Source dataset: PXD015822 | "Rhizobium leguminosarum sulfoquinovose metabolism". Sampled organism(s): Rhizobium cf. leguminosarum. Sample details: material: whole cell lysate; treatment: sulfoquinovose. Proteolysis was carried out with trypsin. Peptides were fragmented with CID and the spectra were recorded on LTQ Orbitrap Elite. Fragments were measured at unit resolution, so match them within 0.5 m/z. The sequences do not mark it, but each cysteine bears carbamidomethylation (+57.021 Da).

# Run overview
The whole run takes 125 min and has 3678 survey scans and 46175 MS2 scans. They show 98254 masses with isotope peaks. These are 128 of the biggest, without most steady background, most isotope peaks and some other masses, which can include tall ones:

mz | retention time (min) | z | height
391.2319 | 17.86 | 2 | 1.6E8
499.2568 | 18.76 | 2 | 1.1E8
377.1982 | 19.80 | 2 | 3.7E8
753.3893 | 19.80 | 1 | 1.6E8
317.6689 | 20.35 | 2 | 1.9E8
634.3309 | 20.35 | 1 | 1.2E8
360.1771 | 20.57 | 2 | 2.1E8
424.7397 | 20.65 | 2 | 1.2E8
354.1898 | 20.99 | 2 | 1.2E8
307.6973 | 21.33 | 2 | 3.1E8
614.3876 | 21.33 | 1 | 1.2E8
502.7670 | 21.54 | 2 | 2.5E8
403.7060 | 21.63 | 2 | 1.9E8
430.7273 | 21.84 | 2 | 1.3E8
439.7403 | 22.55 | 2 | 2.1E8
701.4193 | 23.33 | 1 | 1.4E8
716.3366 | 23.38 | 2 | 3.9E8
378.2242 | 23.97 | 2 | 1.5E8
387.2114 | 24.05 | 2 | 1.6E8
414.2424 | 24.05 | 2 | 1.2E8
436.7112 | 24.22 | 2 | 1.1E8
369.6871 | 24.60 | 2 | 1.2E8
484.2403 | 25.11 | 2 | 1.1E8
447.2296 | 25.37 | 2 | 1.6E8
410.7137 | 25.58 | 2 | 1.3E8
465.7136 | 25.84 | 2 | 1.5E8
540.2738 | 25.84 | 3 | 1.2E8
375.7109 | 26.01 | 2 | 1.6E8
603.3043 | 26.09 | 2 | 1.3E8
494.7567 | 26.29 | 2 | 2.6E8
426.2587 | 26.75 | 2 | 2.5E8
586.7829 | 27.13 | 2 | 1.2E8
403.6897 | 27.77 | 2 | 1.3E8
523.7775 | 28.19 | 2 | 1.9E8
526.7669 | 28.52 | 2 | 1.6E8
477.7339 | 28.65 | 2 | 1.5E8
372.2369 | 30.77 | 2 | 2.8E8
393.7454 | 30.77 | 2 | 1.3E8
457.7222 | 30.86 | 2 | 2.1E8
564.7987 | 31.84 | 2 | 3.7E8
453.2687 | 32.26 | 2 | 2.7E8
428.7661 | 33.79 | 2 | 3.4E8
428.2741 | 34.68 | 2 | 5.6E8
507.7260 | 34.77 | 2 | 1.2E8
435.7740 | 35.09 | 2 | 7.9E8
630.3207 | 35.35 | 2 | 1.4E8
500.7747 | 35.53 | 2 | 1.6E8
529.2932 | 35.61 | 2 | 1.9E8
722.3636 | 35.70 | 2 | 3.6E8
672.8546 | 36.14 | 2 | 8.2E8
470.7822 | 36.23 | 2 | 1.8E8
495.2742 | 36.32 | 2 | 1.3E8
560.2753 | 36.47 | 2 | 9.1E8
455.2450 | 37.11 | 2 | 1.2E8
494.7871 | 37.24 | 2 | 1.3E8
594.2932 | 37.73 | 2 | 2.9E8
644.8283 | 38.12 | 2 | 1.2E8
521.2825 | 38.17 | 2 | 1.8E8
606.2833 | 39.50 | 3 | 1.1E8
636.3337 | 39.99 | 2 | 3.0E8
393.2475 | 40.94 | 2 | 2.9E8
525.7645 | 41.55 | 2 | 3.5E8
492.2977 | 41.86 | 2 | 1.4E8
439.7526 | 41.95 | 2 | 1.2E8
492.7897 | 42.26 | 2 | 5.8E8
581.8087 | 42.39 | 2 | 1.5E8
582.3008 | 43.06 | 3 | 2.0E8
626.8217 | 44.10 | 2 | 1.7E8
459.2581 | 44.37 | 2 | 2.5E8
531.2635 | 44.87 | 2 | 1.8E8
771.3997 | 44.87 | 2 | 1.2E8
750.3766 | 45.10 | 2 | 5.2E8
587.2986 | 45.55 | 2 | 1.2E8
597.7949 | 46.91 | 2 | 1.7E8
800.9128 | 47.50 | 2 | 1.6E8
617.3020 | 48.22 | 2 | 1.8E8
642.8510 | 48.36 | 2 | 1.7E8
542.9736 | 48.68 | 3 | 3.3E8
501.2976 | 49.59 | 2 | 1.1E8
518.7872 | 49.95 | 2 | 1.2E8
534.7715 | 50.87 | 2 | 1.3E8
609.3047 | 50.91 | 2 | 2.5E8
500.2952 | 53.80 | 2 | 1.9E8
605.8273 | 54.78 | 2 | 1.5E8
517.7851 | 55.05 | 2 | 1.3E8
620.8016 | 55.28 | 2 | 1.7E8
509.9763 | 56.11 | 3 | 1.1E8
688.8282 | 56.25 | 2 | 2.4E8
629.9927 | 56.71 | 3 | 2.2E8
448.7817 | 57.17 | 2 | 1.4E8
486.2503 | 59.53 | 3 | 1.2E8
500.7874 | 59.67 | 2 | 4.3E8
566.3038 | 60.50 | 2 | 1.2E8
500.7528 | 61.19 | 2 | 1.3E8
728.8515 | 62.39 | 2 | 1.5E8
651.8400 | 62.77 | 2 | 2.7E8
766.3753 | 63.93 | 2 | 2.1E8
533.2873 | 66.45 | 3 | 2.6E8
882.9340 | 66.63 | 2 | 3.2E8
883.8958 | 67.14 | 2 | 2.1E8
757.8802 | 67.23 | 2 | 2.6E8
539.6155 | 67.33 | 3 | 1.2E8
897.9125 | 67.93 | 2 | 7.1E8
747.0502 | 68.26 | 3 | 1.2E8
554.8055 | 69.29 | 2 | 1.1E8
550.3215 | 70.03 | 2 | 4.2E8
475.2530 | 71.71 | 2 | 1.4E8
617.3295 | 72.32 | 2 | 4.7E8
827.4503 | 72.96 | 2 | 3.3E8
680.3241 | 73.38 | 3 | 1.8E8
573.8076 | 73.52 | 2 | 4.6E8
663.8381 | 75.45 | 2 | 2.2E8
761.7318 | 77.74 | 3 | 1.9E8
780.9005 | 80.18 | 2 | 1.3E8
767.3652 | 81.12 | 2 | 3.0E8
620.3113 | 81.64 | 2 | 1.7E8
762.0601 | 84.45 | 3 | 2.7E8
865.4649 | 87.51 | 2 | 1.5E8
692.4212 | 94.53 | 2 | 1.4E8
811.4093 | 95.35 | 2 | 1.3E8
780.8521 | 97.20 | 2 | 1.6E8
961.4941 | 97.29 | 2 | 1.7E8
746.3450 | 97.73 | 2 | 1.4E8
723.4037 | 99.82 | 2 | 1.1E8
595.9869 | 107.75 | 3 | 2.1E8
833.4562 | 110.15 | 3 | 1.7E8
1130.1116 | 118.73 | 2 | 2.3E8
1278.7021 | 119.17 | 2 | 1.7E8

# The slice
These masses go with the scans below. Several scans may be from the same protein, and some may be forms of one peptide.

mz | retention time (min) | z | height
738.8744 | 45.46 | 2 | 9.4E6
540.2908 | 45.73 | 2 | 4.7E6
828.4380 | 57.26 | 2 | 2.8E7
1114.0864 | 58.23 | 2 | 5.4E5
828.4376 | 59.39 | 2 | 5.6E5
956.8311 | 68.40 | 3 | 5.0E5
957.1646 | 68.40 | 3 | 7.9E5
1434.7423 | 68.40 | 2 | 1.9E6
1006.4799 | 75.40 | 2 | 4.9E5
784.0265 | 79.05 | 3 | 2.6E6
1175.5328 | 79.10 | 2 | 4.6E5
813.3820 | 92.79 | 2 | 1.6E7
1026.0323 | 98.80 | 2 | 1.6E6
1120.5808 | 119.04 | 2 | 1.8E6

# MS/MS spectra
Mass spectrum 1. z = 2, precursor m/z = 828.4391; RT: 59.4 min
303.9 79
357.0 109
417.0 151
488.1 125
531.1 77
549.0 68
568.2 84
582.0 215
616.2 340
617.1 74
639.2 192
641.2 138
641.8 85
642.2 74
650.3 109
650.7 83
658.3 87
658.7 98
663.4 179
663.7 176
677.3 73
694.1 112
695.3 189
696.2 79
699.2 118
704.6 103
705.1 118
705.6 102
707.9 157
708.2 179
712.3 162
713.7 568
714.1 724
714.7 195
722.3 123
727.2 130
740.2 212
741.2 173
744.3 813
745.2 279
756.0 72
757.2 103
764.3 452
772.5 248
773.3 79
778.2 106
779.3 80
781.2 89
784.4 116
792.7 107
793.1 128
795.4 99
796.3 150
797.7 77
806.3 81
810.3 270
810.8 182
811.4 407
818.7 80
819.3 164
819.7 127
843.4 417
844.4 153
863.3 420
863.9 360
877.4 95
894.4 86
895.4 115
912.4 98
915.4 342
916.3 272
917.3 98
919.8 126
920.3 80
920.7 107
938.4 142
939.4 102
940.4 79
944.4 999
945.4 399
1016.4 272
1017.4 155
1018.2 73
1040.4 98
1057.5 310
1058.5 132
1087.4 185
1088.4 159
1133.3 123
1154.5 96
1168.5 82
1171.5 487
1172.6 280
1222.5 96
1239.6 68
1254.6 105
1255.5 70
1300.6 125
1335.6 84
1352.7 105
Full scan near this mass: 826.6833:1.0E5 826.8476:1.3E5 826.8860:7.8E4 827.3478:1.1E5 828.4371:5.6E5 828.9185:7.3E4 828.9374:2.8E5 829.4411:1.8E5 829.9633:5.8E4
Peptide: AGLDQNLTVQQAIER
Match probability: 99%
Source protein: Efflux transporter outer membrane subunit (ELH90_21145, A0A7M3DZ28, Rhizobium leguminosarum)
What each peak is:
944.4,y8
744.3,y6
1171.5,y10
764.3,y13^2
843.4,y7
945.4,y8 M+1
616.2,y5
1057.5,y9
1172.6,y10 M+1
745.2,y6 M+1
695.3,b7-NH3
819.3,p-H2O^2
712.3,b7
707.9,y12^2
844.4,y7 M+1
417.0,y3
796.3,b8-NH3
1058.5,y9 M+1
488.1,y4
895.4,b9-NH3
357.0,b4
650.3,y11^2
1352.7,b13
795.4,b8-H2O
912.4,b9
1040.4,b10
1154.5,y10-NH3
1222.5,b12-NH3
894.4,b9-H2O
1335.6,b13-NH3
1168.5,b11
696.2,b7-NH3 M+1
617.1,y5 M+1
1239.6,b12

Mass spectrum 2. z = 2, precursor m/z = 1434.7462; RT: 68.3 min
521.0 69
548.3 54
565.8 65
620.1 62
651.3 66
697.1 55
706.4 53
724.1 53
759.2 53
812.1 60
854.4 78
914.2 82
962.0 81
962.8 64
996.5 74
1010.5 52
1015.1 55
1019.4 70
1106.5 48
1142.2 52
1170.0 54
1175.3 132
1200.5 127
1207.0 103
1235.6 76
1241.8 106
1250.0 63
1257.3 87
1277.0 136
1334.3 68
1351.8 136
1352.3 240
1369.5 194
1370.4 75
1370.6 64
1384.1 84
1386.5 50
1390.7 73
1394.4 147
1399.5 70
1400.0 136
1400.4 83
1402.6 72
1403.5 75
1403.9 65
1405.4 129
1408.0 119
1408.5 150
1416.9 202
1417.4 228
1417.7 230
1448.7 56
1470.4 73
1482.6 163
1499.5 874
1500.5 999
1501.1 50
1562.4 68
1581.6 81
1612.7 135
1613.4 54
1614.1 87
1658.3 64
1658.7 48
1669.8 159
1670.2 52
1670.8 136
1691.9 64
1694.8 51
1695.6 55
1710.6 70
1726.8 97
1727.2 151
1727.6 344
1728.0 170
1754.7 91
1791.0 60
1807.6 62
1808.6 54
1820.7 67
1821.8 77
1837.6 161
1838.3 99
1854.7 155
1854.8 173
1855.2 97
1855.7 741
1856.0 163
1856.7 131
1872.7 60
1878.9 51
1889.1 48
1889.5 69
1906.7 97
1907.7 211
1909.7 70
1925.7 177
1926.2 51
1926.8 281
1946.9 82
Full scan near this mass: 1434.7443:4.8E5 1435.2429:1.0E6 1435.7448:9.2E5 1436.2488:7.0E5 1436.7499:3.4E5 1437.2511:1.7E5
Peptide: INAASANVTTAGAGGLPNLNVGASQTVSGQK
Match probability: 90%
Source protein: a variant or close relative of Efflux transporter outer membrane subunit (ELH90_21145, A0A7M3DZ28, Rhizobium leguminosarum)
What each peak is:
1500.5,y15 M+1
1499.5,y15
1369.5,b16
1925.7,y21
1854.8,y20
1482.6,y15-NH3
1669.8,y17
1612.7,y16
1175.3,y12
1906.7,b21
1726.8,y18
1946.9,b22-NH3
1370.4,b16 M+1
1403.5,y14 M+1
1402.6,y14
1562.4,b18-H2O
1250.0,y27^2
1807.6,b20
1448.7,b17-H2O
1808.6,b20 M+1
724.1,b8-NH3
1142.2,b13

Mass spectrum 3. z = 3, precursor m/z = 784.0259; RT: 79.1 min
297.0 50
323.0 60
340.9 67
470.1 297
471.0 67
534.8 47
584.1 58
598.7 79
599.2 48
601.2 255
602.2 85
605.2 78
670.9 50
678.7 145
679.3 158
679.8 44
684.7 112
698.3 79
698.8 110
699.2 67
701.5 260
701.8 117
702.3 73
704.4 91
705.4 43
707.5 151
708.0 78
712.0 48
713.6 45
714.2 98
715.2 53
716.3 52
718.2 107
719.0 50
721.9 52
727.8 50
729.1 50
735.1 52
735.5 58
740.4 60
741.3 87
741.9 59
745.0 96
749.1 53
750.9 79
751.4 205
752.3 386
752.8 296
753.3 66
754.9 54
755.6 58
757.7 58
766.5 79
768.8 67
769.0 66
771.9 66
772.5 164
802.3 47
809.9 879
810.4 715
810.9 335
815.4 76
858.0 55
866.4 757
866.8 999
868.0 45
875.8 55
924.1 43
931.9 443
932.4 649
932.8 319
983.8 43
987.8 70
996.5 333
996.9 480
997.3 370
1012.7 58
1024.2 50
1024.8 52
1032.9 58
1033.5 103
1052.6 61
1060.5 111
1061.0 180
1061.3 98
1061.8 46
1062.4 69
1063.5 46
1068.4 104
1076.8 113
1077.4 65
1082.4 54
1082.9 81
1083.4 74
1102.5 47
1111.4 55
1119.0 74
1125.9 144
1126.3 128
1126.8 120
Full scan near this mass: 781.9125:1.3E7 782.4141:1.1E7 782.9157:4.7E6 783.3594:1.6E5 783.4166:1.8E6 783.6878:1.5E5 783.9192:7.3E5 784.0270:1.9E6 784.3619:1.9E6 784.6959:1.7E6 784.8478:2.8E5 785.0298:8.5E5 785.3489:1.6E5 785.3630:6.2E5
Peptide: ETQEMLDFCGAHNIVSEIEK
Match probability: 99%
Source protein: NAD(P)-dependent alcohol dehydrogenase (HLI17_29865, A0A7Y2W8E5, Rhizobium laguerreae)
What each peak is:
866.8,y15^2
809.9,y14^2
932.4,y16^2
996.9,y17^2
752.3,y13^2
470.1,b4-H2O
701.5,b12-H2O^2 or y18-H2O^3
601.2,b5-H2O
679.3,y12^2
707.5,y18^3
1060.5,y18^2
1068.4,y9
714.2,b6-H2O
704.4,y6
741.3,y19^3
602.2,b5-H2O M+1
605.2,y5
471.0,b4-H2O M+1
705.4,y6 M+1

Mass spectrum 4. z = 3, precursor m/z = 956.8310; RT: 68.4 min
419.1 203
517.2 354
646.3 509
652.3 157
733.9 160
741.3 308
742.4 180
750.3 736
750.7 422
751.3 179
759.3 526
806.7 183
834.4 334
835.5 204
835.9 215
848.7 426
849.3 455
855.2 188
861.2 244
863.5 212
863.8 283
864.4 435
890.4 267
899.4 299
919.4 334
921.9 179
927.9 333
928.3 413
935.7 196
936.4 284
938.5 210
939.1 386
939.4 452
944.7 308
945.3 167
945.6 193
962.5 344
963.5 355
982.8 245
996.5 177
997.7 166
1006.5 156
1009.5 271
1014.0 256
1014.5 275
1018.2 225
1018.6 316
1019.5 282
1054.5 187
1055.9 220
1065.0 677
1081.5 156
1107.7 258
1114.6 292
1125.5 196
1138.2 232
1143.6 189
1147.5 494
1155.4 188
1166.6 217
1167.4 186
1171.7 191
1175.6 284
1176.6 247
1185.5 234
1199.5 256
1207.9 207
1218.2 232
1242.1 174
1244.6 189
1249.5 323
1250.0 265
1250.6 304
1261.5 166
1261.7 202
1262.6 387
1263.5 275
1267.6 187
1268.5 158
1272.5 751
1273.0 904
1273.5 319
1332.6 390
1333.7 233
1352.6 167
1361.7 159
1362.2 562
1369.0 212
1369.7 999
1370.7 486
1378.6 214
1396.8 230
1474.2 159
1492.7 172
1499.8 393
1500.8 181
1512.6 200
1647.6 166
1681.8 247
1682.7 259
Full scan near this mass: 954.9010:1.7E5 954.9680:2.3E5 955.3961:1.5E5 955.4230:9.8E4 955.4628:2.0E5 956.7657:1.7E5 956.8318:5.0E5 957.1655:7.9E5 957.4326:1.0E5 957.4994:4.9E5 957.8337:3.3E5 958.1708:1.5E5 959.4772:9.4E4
The same neutral mass as scan 2, at another charge and at about the same time. The peaks in common include that scan's b16, y12, y15 and y27^2.
Peptide: INAASANVTTAGAGGLPNLNVGASQTVSGQK
Match probability: 99%
Source protein: a variant or close relative of Efflux transporter outer membrane subunit (ELH90_21145, A0A7M3DZ28, Rhizobium leguminosarum)
What each peak is:
1369.7,b16
750.3,y15^2
1065.0,y23^2
1370.7,b16 M+1
864.4,y18^2
928.3,y20^2
1499.8,y15
963.5,y21^2
962.5,y10
834.4,y8
741.3,b8
899.4,y19^2
1175.6,y12
1014.5,b11
1250.0,y27^2
1199.5,b14
1014.0,y22^2
1176.6,y12 M+1
982.8,b22^2
1018.2,b23^2
835.9,y17^2
1378.6,y30^2
419.1,y4
1125.5,b25^2 or b13-NH3
1054.5,b12-NH3
1500.8,y15 M+1
742.4,b8 M+1
996.5,b11-H2O
733.9,b17^2
1361.7,b30^2

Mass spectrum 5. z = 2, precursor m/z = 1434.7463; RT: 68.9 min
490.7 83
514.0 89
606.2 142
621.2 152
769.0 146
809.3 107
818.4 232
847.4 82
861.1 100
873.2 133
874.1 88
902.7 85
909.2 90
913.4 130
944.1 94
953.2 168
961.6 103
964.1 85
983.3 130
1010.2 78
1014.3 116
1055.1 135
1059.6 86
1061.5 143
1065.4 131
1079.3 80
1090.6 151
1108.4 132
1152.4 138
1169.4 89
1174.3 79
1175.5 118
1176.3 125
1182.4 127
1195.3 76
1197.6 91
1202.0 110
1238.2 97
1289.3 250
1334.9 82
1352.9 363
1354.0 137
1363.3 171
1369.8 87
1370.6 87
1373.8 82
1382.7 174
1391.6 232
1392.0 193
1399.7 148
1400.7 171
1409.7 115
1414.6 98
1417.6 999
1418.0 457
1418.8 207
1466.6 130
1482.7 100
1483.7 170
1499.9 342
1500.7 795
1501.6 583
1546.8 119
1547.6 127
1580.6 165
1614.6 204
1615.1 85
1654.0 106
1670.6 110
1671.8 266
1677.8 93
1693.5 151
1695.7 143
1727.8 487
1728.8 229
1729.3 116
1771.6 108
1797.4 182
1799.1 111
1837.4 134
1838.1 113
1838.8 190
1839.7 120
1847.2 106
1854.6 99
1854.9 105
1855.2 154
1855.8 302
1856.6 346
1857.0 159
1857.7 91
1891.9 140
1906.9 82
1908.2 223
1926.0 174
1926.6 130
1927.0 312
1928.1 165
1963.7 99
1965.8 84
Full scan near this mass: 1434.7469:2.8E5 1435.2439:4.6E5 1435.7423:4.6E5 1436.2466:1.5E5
Same precursor as scan 2. The peaks in common include that scan's b16, b21, y12, y15, y20 and y21.
Peptide: INAASANVTTAGAGGLPNLNVGASQTVSGQK
Match probability: 90%
Source protein: a variant or close relative of Efflux transporter outer membrane subunit (ELH90_21145, A0A7M3DZ28, Rhizobium leguminosarum)
What each peak is:
1499.9,y15
1926.0,y21
1580.6,b18
1061.5,y11
1466.6,b17
1175.5,y12
1014.3,y22^2 or b11
1854.9,y20
1370.6,b16 M+1
1369.8,b16
1906.9,b21

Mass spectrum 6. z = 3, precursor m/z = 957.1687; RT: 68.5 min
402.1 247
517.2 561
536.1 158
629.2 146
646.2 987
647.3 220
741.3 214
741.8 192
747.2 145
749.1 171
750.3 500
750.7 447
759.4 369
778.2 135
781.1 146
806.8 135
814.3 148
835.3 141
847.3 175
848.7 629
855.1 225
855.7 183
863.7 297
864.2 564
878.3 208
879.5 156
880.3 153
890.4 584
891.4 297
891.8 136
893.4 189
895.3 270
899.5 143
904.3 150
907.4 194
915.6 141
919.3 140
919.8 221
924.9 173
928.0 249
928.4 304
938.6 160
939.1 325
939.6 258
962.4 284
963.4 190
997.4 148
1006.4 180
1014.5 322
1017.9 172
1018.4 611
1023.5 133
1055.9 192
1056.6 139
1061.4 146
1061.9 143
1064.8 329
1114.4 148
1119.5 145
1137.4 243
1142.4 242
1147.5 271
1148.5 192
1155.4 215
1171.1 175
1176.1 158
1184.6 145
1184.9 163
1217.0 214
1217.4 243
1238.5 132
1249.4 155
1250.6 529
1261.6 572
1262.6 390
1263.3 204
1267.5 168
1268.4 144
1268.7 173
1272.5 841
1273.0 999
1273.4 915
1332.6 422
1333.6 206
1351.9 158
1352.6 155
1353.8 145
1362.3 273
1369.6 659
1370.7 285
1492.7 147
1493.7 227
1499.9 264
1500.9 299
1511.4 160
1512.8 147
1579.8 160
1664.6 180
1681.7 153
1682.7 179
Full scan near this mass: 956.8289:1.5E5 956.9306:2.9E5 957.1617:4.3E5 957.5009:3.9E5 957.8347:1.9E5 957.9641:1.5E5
Peptide: INAASANVTTAGAGGLPNLNVGASQTVSGQK isolated at M+1
Match probability: 90%
Source protein: a variant or close relative of Efflux transporter outer membrane subunit (ELH90_21145, A0A7M3DZ28, Rhizobium leguminosarum)
What each peak is:
1369.6,b16
1018.4,b23^2
864.2,y18^2
1250.6,y27^2
750.3,y15^2
1064.8,y23^2
1014.5,b11 or y22^2
928.4,y20^2
1500.9,y15 M+1
1370.7,b16 M+1
962.4,y10
1499.9,y15
1142.4,b13
741.3,b8
1171.1,y25^2
1176.1,b26^2
1114.4,y24^2
1061.4,y11 or b24^2
747.2,y7
899.5,y19^2

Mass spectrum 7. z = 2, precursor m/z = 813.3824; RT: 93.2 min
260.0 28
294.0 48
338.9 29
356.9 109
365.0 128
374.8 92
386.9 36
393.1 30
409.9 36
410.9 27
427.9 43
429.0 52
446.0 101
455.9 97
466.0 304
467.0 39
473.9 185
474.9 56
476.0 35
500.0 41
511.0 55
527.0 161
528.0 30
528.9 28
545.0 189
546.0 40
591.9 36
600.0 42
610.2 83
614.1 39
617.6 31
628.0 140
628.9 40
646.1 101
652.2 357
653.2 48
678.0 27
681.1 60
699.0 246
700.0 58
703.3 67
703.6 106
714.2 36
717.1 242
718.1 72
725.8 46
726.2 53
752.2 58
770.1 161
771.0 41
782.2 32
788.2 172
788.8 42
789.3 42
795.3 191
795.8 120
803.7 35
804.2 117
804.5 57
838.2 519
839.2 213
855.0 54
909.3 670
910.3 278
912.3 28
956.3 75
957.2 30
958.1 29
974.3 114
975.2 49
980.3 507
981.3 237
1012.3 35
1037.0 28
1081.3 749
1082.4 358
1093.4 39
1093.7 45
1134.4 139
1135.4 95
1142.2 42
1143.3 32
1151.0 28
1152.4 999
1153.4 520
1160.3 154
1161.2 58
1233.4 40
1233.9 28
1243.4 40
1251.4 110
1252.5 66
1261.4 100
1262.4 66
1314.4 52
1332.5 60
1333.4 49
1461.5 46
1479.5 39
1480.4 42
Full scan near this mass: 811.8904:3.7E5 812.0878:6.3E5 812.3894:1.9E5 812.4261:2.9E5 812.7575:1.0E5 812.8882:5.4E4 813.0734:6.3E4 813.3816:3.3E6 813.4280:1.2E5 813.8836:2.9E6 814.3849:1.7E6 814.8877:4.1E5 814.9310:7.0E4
Peptide: SDGDVATAAWWTAFK
Match probability: 99%
Source protein: Efflux transporter outer membrane subunit (ELH90_21145, A0A7M3DZ28, Rhizobium leguminosarum)
What each peak is:
1152.4,y10
1081.3,y9
909.3,y7
1153.4,y10 M+1
838.2,y6
980.3,y8
1082.4,y9 M+1
652.2,y5
466.0,y4
910.3,y7 M+1
699.0,b8-H2O
717.1,b8
981.3,y8 M+1
839.2,y6 M+1
545.0,b6
473.9,b5
788.2,b9
527.0,b6-H2O
770.1,b9-H2O
1160.3,b11
628.0,b7-H2O
1134.4,y10-H2O
365.0,y3
804.2,p-H2O^2
974.3,b10
1251.4,y11
356.9,b4-H2O
646.1,b7
446.0,a5
1261.4,b12
455.9,b5-H2O
1135.4,y10-H2O M+1
374.8,b4
956.3,b10-H2O
718.1,b8 M+1
1252.5,y11 M+1
1262.4,b12 M+1
1332.5,b13
1161.2,b11 M+1
700.0,b8-H2O M+1
474.9,b5 M+1
1314.4,b13-H2O
975.2,b10 M+1
1333.4,b13 M+1
653.2,y5 M+1
294.0,y2
1461.5,b14-H2O
1480.4,b14 M+1
771.0,b9-H2O M+1
628.9,b7-H2O M+1
546.0,b6 M+1
1243.4,b12-H2O
1479.5,b14
467.0,y4 M+1
957.2,b10-H2O M+1
260.0,b3

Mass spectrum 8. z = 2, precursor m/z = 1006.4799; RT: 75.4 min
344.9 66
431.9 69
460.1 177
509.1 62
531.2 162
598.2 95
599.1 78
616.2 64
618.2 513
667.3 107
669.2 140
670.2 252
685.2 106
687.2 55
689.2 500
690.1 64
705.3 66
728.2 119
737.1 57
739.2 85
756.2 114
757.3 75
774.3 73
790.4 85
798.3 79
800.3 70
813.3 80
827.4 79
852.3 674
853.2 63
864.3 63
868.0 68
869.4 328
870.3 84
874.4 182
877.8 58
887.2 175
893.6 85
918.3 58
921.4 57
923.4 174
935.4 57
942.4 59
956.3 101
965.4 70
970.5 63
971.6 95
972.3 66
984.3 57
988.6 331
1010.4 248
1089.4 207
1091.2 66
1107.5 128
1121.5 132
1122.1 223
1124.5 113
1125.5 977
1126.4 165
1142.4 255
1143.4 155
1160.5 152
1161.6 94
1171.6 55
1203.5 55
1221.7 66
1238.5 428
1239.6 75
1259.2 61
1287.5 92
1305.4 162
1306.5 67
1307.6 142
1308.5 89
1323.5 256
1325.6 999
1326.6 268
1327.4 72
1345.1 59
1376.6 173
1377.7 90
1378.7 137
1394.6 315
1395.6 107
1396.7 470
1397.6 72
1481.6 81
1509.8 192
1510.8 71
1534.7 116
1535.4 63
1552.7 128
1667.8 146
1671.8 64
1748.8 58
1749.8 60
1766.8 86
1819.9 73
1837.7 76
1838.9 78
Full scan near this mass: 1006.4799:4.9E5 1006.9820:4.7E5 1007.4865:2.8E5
Peptide: NTESALASLDSAYASADVAR
Match probability: 99%
Source protein: Efflux transporter outer membrane subunit (ELH90_21145, A0A7M3DZ28, Rhizobium leguminosarum)
What each peak is:
1325.6,y13
1125.5,y11
852.3,y8
618.2,y6
689.2,y7
1396.7,y14
1238.5,y12
869.4,b9-H2O
1394.6,b14
1326.6,y13 M+1
1323.5,b13
1142.4,b12-H2O
670.2,b7-NH3
1010.4,y10
1089.4,b11
1509.8,y15
460.1,y4
923.4,y9
1376.6,b14-H2O
1126.4,y11 M+1
531.2,y5
1305.4,b13-H2O
1143.4,b12-H2O M+1
1160.5,b12
1667.8,y17
1307.6,y13-H2O
669.2,b7-H2O
1378.7,y14-H2O
1107.5,y11-H2O
1552.7,b16
1534.7,b16-H2O
756.2,b8-H2O
1395.6,b14 M+1
598.2,b6-H2O
1161.6,b12 M+1
1377.7,b14-H2O M+1
1308.5,y13-H2O M+1
1766.8,b18
1481.6,b15
1838.9,b19 M+1
1837.7,b19
1239.6,y12 M+1
774.3,b8
1397.6,y14 M+1
1510.8,y15 M+1
690.1,y7 M+1
616.2,b6
853.2,y8 M+1
1748.8,b18-H2O
687.2,b7

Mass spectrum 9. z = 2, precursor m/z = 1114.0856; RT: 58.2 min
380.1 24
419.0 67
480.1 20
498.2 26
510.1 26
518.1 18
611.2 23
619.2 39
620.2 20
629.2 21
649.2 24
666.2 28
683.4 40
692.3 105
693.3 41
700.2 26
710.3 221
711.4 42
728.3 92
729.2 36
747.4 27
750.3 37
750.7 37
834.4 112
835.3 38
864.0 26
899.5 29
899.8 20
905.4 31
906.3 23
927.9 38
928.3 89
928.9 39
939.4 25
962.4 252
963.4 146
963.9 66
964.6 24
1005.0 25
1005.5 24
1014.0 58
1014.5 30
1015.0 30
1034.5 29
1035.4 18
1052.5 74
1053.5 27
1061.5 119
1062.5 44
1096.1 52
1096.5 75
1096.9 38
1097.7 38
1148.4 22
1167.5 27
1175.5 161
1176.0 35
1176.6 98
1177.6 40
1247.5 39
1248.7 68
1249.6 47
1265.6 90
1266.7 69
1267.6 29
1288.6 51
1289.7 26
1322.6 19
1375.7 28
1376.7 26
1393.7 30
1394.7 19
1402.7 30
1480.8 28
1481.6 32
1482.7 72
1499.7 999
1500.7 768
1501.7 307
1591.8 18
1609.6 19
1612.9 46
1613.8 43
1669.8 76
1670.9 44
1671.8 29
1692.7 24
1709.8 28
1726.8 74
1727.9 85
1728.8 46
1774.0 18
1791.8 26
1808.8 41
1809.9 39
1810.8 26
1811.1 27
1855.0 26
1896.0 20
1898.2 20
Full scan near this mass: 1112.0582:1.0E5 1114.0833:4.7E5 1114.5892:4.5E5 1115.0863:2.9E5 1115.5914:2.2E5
Against scan 4, this peptide measures about 641.31 Da lighter. Shared peaks include scan 4's y10, y12, y15, y15^2, y18^2, y19^2, y20^2 and y22^2. Shifted by that mass: scan 4's b16 to 728.3 (b9 here).
Peptide: VTTAGAGGLPNLNVGASQTVSGQK
Match probability: 99%
Source protein: a variant or close relative of Efflux transporter outer membrane subunit (ELH90_21145, A0A7M3DZ28, Rhizobium leguminosarum)
What each peak is:
1499.7,y15
1500.7,y15 M+1
962.4,y10
710.3,b9-H2O
1175.5,y12
1061.5,y11
834.4,y8
728.3,b9
1265.6,b14
928.3,y20^2
1727.9,y18 M+1
1669.8,y17
1726.8,y18
1052.5,b12
1482.7,y15-NH3
1266.7,b14 M+1
1248.7,b14-NH3
1014.0,y22^2
1288.6,y13
1249.6,b14-NH3 M+1
1612.9,y16
1062.5,y11 M+1
1670.9,y17 M+1
1613.8,y16 M+1
711.4,b9-H2O M+1
1808.8,b20
1809.9,b20 M+1
619.2,y6
835.3,y8 M+1
750.3,y15^2
729.2,b9 M+1
1481.6,y15-H2O
905.4,y9
1402.7,y14
1393.7,b16
1034.5,b12-H2O
899.5,y19^2
1480.8,b17
1375.7,b16-H2O
747.4,y7
1053.5,b12 M+1
1289.7,y13 M+1
864.0,y18^2
1855.0,y20
1791.8,b20-NH3
939.4,b11
906.3,y9 M+1
1896.0,b21
620.2,y6 M+1
1322.6,b15
1394.7,b16 M+1
1591.8,b18-NH3

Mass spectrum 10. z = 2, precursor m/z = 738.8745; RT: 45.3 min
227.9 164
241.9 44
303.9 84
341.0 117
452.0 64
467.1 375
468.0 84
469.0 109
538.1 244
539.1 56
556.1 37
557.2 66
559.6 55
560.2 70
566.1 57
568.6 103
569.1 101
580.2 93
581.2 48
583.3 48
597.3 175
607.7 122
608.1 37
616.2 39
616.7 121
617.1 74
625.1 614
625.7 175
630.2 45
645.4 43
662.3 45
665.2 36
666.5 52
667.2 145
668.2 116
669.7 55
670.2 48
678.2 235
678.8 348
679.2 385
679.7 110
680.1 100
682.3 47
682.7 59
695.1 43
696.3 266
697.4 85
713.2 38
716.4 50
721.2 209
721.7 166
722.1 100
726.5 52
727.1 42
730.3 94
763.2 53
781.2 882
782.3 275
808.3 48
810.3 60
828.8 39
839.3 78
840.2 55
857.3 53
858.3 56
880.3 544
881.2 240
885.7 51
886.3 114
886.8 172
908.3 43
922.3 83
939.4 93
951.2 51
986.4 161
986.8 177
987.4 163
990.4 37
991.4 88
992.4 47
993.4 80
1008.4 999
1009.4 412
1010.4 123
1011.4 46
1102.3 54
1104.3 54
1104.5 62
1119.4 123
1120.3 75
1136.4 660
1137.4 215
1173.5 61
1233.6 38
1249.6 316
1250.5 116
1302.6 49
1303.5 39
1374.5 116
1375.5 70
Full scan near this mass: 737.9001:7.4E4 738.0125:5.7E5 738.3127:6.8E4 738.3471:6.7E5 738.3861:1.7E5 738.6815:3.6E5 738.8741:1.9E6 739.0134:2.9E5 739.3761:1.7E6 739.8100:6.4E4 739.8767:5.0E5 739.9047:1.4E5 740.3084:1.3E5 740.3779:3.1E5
Peptide: INIQQVNEAYER
Match probability: 99%
Source protein: NAD(P)-dependent alcohol dehydrogenase (HLI17_29865, A0A7Y2W8E5, Rhizobium laguerreae)
What each peak is:
1008.4,y8
781.2,y6
1136.4,y9
625.1,y10^2
880.3,y7
1009.4,y8 M+1
467.1,y3
1249.6,y10
782.3,y6 M+1
696.3,b6
538.1,y4
881.2,y7 M+1
678.2,b6-H2O
1137.4,y9 M+1
597.3,b5
667.2,y5
1119.4,y9-NH3
1010.4,b9
341.0,b3
1250.5,y10 M+1
469.0,b4
568.6,y9^2
939.4,b8
580.2,b5-NH3
991.4,y8-NH3
697.4,b6 M+1
303.9,y2
468.0,y3 M+1
922.3,b8-NH3
993.4,b9-NH3
1120.3,y9-NH3 M+1
452.0,b4-NH3
1173.5,b10
810.3,b7
539.1,y4 M+1
763.2,y6-H2O
1302.6,b11
682.3,y11^2
1011.4,b9 M+1
1303.5,b11 M+1
990.4,y8-H2O

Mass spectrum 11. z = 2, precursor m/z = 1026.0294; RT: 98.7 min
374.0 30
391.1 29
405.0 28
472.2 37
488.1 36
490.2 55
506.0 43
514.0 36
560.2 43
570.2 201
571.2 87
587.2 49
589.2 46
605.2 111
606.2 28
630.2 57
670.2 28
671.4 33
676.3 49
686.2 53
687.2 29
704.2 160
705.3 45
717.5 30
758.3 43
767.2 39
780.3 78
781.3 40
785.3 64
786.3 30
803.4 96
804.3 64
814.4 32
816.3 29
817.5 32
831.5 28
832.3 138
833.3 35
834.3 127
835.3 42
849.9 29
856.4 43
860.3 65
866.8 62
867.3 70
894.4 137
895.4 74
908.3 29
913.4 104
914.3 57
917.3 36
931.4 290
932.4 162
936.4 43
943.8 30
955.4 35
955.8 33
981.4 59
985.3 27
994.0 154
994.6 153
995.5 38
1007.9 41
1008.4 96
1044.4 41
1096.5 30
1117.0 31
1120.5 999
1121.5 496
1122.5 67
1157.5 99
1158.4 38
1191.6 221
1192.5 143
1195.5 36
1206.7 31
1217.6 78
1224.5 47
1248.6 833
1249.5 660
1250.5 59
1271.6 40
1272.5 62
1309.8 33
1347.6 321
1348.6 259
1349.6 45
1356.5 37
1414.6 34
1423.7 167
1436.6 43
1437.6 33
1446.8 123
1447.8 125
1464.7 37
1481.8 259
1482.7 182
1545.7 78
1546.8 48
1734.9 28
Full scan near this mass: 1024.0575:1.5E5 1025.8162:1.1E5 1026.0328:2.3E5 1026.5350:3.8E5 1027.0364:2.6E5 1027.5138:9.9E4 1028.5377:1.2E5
Peptide: VDGSFVVVGAPENPIPVHAF
Match probability: 99%
Source protein: NAD(P)-dependent alcohol dehydrogenase (HLI17_29865, A0A7Y2W8E5, Rhizobium laguerreae)
What each peak is:
1120.5,y10
1248.6,y12
1249.5,y12 M+1
1121.5,y10 M+1
1347.6,y13
931.4,b10
1348.6,y13 M+1
1481.8,b15
1191.6,y11
570.2,y5
1482.7,b15 M+1
932.4,b10 M+1
704.2,b7
1192.5,y11 M+1
832.3,a9
894.4,y8
1447.8,y14 M+1
1446.8,y14
605.2,b6
913.4,b10-H2O
1157.5,b12
803.4,b8
571.2,y5 M+1
780.3,y7
1545.7,y15
895.4,y8 M+1
804.3,b8 M+1
785.3,b8-H2O
914.3,b10-H2O M+1
686.2,b7-H2O
587.2,b6-H2O
676.3,a7
1546.8,y15 M+1
705.3,b7 M+1
1271.6,b13
781.3,y7 M+1
1158.4,b12 M+1
1464.7,b15-NH3
488.1,b5-H2O
374.0,y3
786.3,b8-H2O M+1
687.2,b7-H2O M+1
606.2,b6 M+1

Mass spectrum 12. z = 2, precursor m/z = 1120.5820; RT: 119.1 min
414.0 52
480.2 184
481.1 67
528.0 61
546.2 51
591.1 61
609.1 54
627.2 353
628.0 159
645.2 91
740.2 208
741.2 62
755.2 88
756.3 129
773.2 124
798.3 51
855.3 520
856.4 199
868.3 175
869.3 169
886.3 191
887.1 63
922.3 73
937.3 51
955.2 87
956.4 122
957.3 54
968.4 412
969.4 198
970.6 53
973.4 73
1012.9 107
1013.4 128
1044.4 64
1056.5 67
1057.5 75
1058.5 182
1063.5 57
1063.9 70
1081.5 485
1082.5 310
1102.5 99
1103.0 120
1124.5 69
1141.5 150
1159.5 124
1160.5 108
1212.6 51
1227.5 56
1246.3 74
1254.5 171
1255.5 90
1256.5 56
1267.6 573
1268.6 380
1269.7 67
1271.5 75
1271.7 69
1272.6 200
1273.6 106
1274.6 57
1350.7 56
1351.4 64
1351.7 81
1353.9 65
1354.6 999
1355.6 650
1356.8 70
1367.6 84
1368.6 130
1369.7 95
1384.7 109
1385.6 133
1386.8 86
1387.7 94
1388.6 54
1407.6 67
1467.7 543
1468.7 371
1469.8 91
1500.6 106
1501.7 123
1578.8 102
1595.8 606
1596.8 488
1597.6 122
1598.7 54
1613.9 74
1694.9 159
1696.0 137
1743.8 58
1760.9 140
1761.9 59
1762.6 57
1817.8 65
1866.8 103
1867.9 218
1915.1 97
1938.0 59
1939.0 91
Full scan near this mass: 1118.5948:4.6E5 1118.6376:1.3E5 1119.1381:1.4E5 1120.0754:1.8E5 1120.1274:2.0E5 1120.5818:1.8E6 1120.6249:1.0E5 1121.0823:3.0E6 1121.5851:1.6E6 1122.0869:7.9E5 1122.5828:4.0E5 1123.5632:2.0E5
Peptide: NTSAGDVQLSWLLDLFGLYK
Match probability: 99%
Source protein: Efflux transporter outer membrane subunit (ELH90_21145, A0A7M3DZ28, Rhizobium leguminosarum)
What each peak is:
1354.6,y11
1355.6,y11 M+1
1595.8,y13
1267.6,y10
1467.7,y12
855.3,y7
1596.8,y13 M+1
1081.5,y9
968.4,y8
1268.6,y10 M+1
1468.7,y12 M+1
627.2,y5 or b7-H2O
1082.5,y9 M+1
740.2,y6
1272.6,b12
856.4,y7 M+1
969.4,y8 M+1
886.3,b9
480.2,y4
868.3,b9-H2O
1254.5,b12-H2O
1694.9,y14
1760.9,b16
1696.0,y14 M+1
1385.6,b13
1368.6,b13-NH3
756.3,b8-NH3
773.2,b8
1159.5,b11
1501.7,b14 M+1
956.4,b10-NH3
1160.5,b11 M+1
1012.9,y18^2
1500.6,b14
1273.6,b12 M+1
1866.8,y16
1578.8,y13-NH3
1369.7,b13-NH3 M+1
645.2,b7
755.2,b8-H2O
1386.8,b13 M+1
1367.6,b13-H2O
973.4,b10
481.1,y4 M+1
1817.8,b17
887.1,b9 M+1
741.2,y6 M+1
528.0,b6-H2O
1761.9,b16 M+1
1938.0,y17
1743.8,b16-NH3
957.3,b10-NH3 M+1
414.0,b5-NH3
798.3,y13^2
546.2,b6

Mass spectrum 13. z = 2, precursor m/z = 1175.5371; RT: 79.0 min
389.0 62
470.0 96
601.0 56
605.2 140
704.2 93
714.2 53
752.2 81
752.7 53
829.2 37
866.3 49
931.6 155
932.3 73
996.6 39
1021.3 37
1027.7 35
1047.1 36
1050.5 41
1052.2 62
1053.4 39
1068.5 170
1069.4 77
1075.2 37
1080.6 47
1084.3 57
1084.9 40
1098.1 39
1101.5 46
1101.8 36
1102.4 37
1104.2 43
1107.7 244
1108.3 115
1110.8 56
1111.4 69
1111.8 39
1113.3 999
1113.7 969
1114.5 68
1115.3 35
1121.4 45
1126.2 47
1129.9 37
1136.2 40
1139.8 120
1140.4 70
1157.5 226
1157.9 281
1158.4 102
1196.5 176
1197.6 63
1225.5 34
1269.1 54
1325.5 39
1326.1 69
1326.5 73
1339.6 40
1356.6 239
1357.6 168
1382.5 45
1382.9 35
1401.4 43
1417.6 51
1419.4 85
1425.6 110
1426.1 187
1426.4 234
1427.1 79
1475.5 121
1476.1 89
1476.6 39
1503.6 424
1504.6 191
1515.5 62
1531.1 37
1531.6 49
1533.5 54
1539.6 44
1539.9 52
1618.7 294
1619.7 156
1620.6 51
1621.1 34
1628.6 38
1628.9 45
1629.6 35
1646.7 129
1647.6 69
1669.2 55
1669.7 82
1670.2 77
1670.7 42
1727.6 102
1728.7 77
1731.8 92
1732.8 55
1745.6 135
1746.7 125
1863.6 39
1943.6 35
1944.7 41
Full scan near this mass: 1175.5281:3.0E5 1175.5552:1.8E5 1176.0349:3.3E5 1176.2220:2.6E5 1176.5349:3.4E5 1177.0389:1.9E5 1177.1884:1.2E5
Same neutral mass as scan 3, in a different charge state and at about the same time. Recurring here: that scan's y5, y9 and y13^2.
Peptide: ETQEMLDFCGAHNIVSEIEK
Match probability: 99%
Source protein: NAD(P)-dependent alcohol dehydrogenase (HLI17_29865, A0A7Y2W8E5, Rhizobium laguerreae)
What each peak is:
1503.6,y13
1618.7,y14
1356.6,y12
1504.6,y13 M+1
1196.5,y11
1068.5,y9
1357.6,y12 M+1
1619.7,y14 M+1
931.6,y8
605.2,y5
1745.6,b15
1646.7,b14
1746.7,b15 M+1
1139.8,y10
1727.6,b15-H2O
470.0,b4-H2O
704.2,y6 or a6
1731.8,y15
1419.4,b12
752.2,y13^2
1069.4,y9 M+1
1647.6,b14 M+1
1197.6,y11 M+1
389.0,y3
1515.5,b13-H2O
601.0,b5-H2O
1732.8,y15 M+1
1533.5,b13
714.2,b6-H2O
1401.4,b12-H2O
1050.5,y9-H2O
1339.6,y12-NH3
1136.2,b9-H2O
1628.6,b14-H2O
829.2,b7-H2O
1943.6,b17-H2O

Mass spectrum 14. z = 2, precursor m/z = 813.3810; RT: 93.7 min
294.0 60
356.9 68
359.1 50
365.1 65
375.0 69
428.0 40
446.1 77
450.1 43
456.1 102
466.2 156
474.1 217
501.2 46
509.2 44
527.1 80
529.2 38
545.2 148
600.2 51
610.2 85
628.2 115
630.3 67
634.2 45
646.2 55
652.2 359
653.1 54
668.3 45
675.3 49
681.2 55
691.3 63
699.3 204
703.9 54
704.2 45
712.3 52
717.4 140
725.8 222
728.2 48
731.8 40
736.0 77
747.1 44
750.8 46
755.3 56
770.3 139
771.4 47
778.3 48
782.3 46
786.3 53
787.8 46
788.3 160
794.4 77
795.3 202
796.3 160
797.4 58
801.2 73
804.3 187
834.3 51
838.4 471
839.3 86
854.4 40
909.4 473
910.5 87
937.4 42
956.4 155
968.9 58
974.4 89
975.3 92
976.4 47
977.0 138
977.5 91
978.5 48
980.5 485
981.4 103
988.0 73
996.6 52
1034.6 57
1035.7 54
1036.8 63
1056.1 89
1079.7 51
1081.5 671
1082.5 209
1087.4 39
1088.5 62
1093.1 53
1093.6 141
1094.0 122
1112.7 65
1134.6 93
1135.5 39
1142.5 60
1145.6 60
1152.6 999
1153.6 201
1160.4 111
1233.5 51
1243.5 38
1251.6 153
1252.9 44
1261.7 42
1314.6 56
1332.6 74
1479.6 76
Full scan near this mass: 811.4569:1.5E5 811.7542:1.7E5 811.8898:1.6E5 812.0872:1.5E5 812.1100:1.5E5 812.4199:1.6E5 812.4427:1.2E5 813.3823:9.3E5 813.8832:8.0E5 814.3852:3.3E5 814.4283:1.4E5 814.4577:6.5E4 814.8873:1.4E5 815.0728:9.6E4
Same precursor as scan 7. Recurring here: scan 7's y4, y5, y6, y7, y8, y9, y10 and y11.
Peptide: SDGDVATAAWWTAFK
Match probability: 99%
Source protein: Efflux transporter outer membrane subunit (ELH90_21145, A0A7M3DZ28, Rhizobium leguminosarum)
What each peak is:
1152.6,y10
1081.5,y9
980.5,y8
909.4,y7
838.4,y6
652.2,y5
474.1,b5
1082.5,y9 M+1
699.3,b8-H2O
1153.6,y10 M+1
804.3,p-H2O^2
788.3,b9
466.2,y4
956.4,b10-H2O
1251.6,y11
545.2,b6
717.4,b8
770.3,b9-H2O
628.2,b7-H2O
1160.4,b11
981.4,y8 M+1
456.1,b5-H2O
1134.6,y10-H2O
974.4,b10
910.5,y7 M+1
839.3,y6 M+1
527.1,b6-H2O
1479.6,b14
1332.6,b13
375.0,b4
365.1,y3
294.0,y2
1314.6,b13-H2O
646.2,b7
653.1,y5 M+1
771.4,b9-H2O M+1
634.2,y5-H2O
1243.5,b12-H2O

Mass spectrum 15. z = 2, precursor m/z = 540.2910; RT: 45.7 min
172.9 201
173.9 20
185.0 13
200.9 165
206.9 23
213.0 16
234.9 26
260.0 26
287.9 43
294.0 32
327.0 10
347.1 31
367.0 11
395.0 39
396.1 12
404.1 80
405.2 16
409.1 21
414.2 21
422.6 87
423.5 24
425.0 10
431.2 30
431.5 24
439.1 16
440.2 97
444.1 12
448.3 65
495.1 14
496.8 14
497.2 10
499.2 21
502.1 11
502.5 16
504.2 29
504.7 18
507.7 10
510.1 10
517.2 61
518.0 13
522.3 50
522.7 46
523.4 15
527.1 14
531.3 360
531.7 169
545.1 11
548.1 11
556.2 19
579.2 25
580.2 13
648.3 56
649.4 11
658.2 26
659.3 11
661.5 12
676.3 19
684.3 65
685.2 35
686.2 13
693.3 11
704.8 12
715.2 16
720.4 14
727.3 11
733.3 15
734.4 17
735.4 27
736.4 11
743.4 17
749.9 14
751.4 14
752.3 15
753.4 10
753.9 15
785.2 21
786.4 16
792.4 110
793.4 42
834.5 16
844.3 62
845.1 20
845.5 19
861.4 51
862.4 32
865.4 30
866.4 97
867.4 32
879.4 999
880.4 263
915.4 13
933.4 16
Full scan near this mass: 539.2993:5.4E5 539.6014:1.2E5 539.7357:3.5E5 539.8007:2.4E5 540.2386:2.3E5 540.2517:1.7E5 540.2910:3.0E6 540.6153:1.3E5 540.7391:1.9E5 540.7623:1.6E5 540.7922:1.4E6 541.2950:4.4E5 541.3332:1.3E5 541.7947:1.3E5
Peptide: SISGSMIGSIK
Match probability: 99%
Source protein: NAD(P)-dependent alcohol dehydrogenase (HLI17_29865, A0A7Y2W8E5, Rhizobium laguerreae)
What each peak is:
879.4,y9
531.3,p-H2O^2
880.4,y9 M+1
172.9,a2
200.9,b2
792.4,y8
440.2,y9^2
404.1,y4
517.2,y5
861.4,y9-H2O
287.9,b3
793.4,y8 M+1
347.1,y3
735.4,y7
658.2,b7-H2O
414.2,b5-H2O
499.2,y5-H2O
405.2,y4 M+1
518.0,y5 M+1
736.4,y7 M+1
659.3,b7-H2O M+1

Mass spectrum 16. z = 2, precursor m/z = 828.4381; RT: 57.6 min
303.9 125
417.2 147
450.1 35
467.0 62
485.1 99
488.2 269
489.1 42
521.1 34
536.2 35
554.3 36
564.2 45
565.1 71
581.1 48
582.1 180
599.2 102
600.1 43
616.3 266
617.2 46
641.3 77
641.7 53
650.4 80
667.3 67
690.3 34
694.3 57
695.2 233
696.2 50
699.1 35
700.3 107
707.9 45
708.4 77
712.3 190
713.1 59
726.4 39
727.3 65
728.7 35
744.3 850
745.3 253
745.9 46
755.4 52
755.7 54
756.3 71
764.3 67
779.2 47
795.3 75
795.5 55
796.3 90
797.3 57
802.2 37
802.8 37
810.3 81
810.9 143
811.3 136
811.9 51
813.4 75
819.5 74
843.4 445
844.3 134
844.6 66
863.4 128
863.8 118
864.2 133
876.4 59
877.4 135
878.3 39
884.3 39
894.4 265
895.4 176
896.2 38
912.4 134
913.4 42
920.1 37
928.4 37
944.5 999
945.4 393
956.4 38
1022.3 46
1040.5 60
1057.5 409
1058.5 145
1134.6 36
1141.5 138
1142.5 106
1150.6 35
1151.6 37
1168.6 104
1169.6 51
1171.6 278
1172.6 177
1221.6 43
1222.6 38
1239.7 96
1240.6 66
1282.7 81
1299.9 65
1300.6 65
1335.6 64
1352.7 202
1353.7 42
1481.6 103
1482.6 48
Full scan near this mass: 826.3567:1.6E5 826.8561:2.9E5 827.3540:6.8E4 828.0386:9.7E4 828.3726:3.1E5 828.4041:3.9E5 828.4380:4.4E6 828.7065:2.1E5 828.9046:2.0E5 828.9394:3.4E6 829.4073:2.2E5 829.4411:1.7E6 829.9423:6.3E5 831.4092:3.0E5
Same precursor as scan 1, but 2 min earlier. Shared peaks include scan 1's y5, y6, y7, y8, y9, y10, y11^2 and y12^2.
Peptide: AGLDQNLTVQQAIER
Match probability: 99%
Source protein: Efflux transporter outer membrane subunit (ELH90_21145, A0A7M3DZ28, Rhizobium leguminosarum)
What each peak is:
944.5,y8
744.3,y6
843.4,y7
1057.5,y9
945.4,y8 M+1
1171.6,y10
488.2,y4
616.3,y5
894.4,b9-H2O
745.3,y6 M+1
695.2,b7-NH3
1352.7,b13
712.3,b7
582.1,b6-NH3
1172.6,y10 M+1
417.2,y3
1058.5,y9 M+1
912.4,b9
844.3,y7 M+1
1168.6,b11
1481.6,b14
599.2,b6
485.1,b5
1239.7,b12
796.3,b8-NH3
1282.7,y11-NH3
650.4,y11^2
813.4,b8
795.3,b8-H2O
1240.6,b12 M+1
727.3,y6-NH3
1335.6,b13-NH3
713.1,b7 M+1
694.3,b7-H2O
797.3,b8-NH3 M+1
1169.6,b11 M+1
696.2,b7-NH3 M+1
1482.6,b14 M+1
581.1,b6-H2O
617.2,y5 M+1
707.9,y12^2
1221.6,b12-H2O
600.1,b6 M+1
489.1,y4 M+1
1353.7,b13 M+1
913.4,b9 M+1

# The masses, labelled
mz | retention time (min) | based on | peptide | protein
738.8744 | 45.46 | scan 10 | INIQQVNEAYER | NAD(P)-dependent alcohol dehydrogenase (A0A7Y2W8E5)
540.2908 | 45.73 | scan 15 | SISGSMIGSIK | NAD(P)-dependent alcohol dehydrogenase (A0A7Y2W8E5)
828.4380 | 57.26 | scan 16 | AGLDQNLTVQQAIER | Efflux transporter outer membrane subunit (A0A7M3DZ28)
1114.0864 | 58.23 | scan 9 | VTTAGAGGLPNLNVGASQTVSGQK | a variant or close relative of Efflux transporter outer membrane subunit (A0A7M3DZ28)
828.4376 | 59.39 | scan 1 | AGLDQNLTVQQAIER | Efflux transporter outer membrane subunit (A0A7M3DZ28)
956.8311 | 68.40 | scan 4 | INAASANVTTAGAGGLPNLNVGASQTVSGQK | a variant or close relative of Efflux transporter outer membrane subunit (A0A7M3DZ28)
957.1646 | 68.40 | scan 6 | INAASANVTTAGAGGLPNLNVGASQTVSGQK isolated at M+1 | a variant or close relative of Efflux transporter outer membrane subunit (A0A7M3DZ28)
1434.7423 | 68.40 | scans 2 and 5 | INAASANVTTAGAGGLPNLNVGASQTVSGQK | a variant or close relative of Efflux transporter outer membrane subunit (A0A7M3DZ28)
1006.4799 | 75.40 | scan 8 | NTESALASLDSAYASADVAR | Efflux transporter outer membrane subunit (A0A7M3DZ28)
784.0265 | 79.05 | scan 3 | ETQEMLDFCGAHNIVSEIEK | NAD(P)-dependent alcohol dehydrogenase (A0A7Y2W8E5)
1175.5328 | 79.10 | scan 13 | ETQEMLDFCGAHNIVSEIEK | NAD(P)-dependent alcohol dehydrogenase (A0A7Y2W8E5)
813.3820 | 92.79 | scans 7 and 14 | SDGDVATAAWWTAFK | Efflux transporter outer membrane subunit (A0A7M3DZ28)
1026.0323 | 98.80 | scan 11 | VDGSFVVVGAPENPIPVHAF | NAD(P)-dependent alcohol dehydrogenase (A0A7Y2W8E5)
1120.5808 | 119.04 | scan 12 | NTSAGDVQLSWLLDLFGLYK | Efflux transporter outer membrane subunit (A0A7M3DZ28)

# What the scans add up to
- Scans 1, 2, 4, 5, 6, 7, 8, 9, 12, 14 and 16: 6 peptides of Efflux transporter outer membrane subunit (ELH90_21145, A0A7M3DZ28, Rhizobium leguminosarum) or of its close relatives.
- Scans 3, 10, 11, 13 and 15: 4 peptides of NAD(P)-dependent alcohol dehydrogenase (HLI17_29865, A0A7Y2W8E5, Rhizobium laguerreae). These scans cover residues 260-279 and 287-329 of its 348 residues.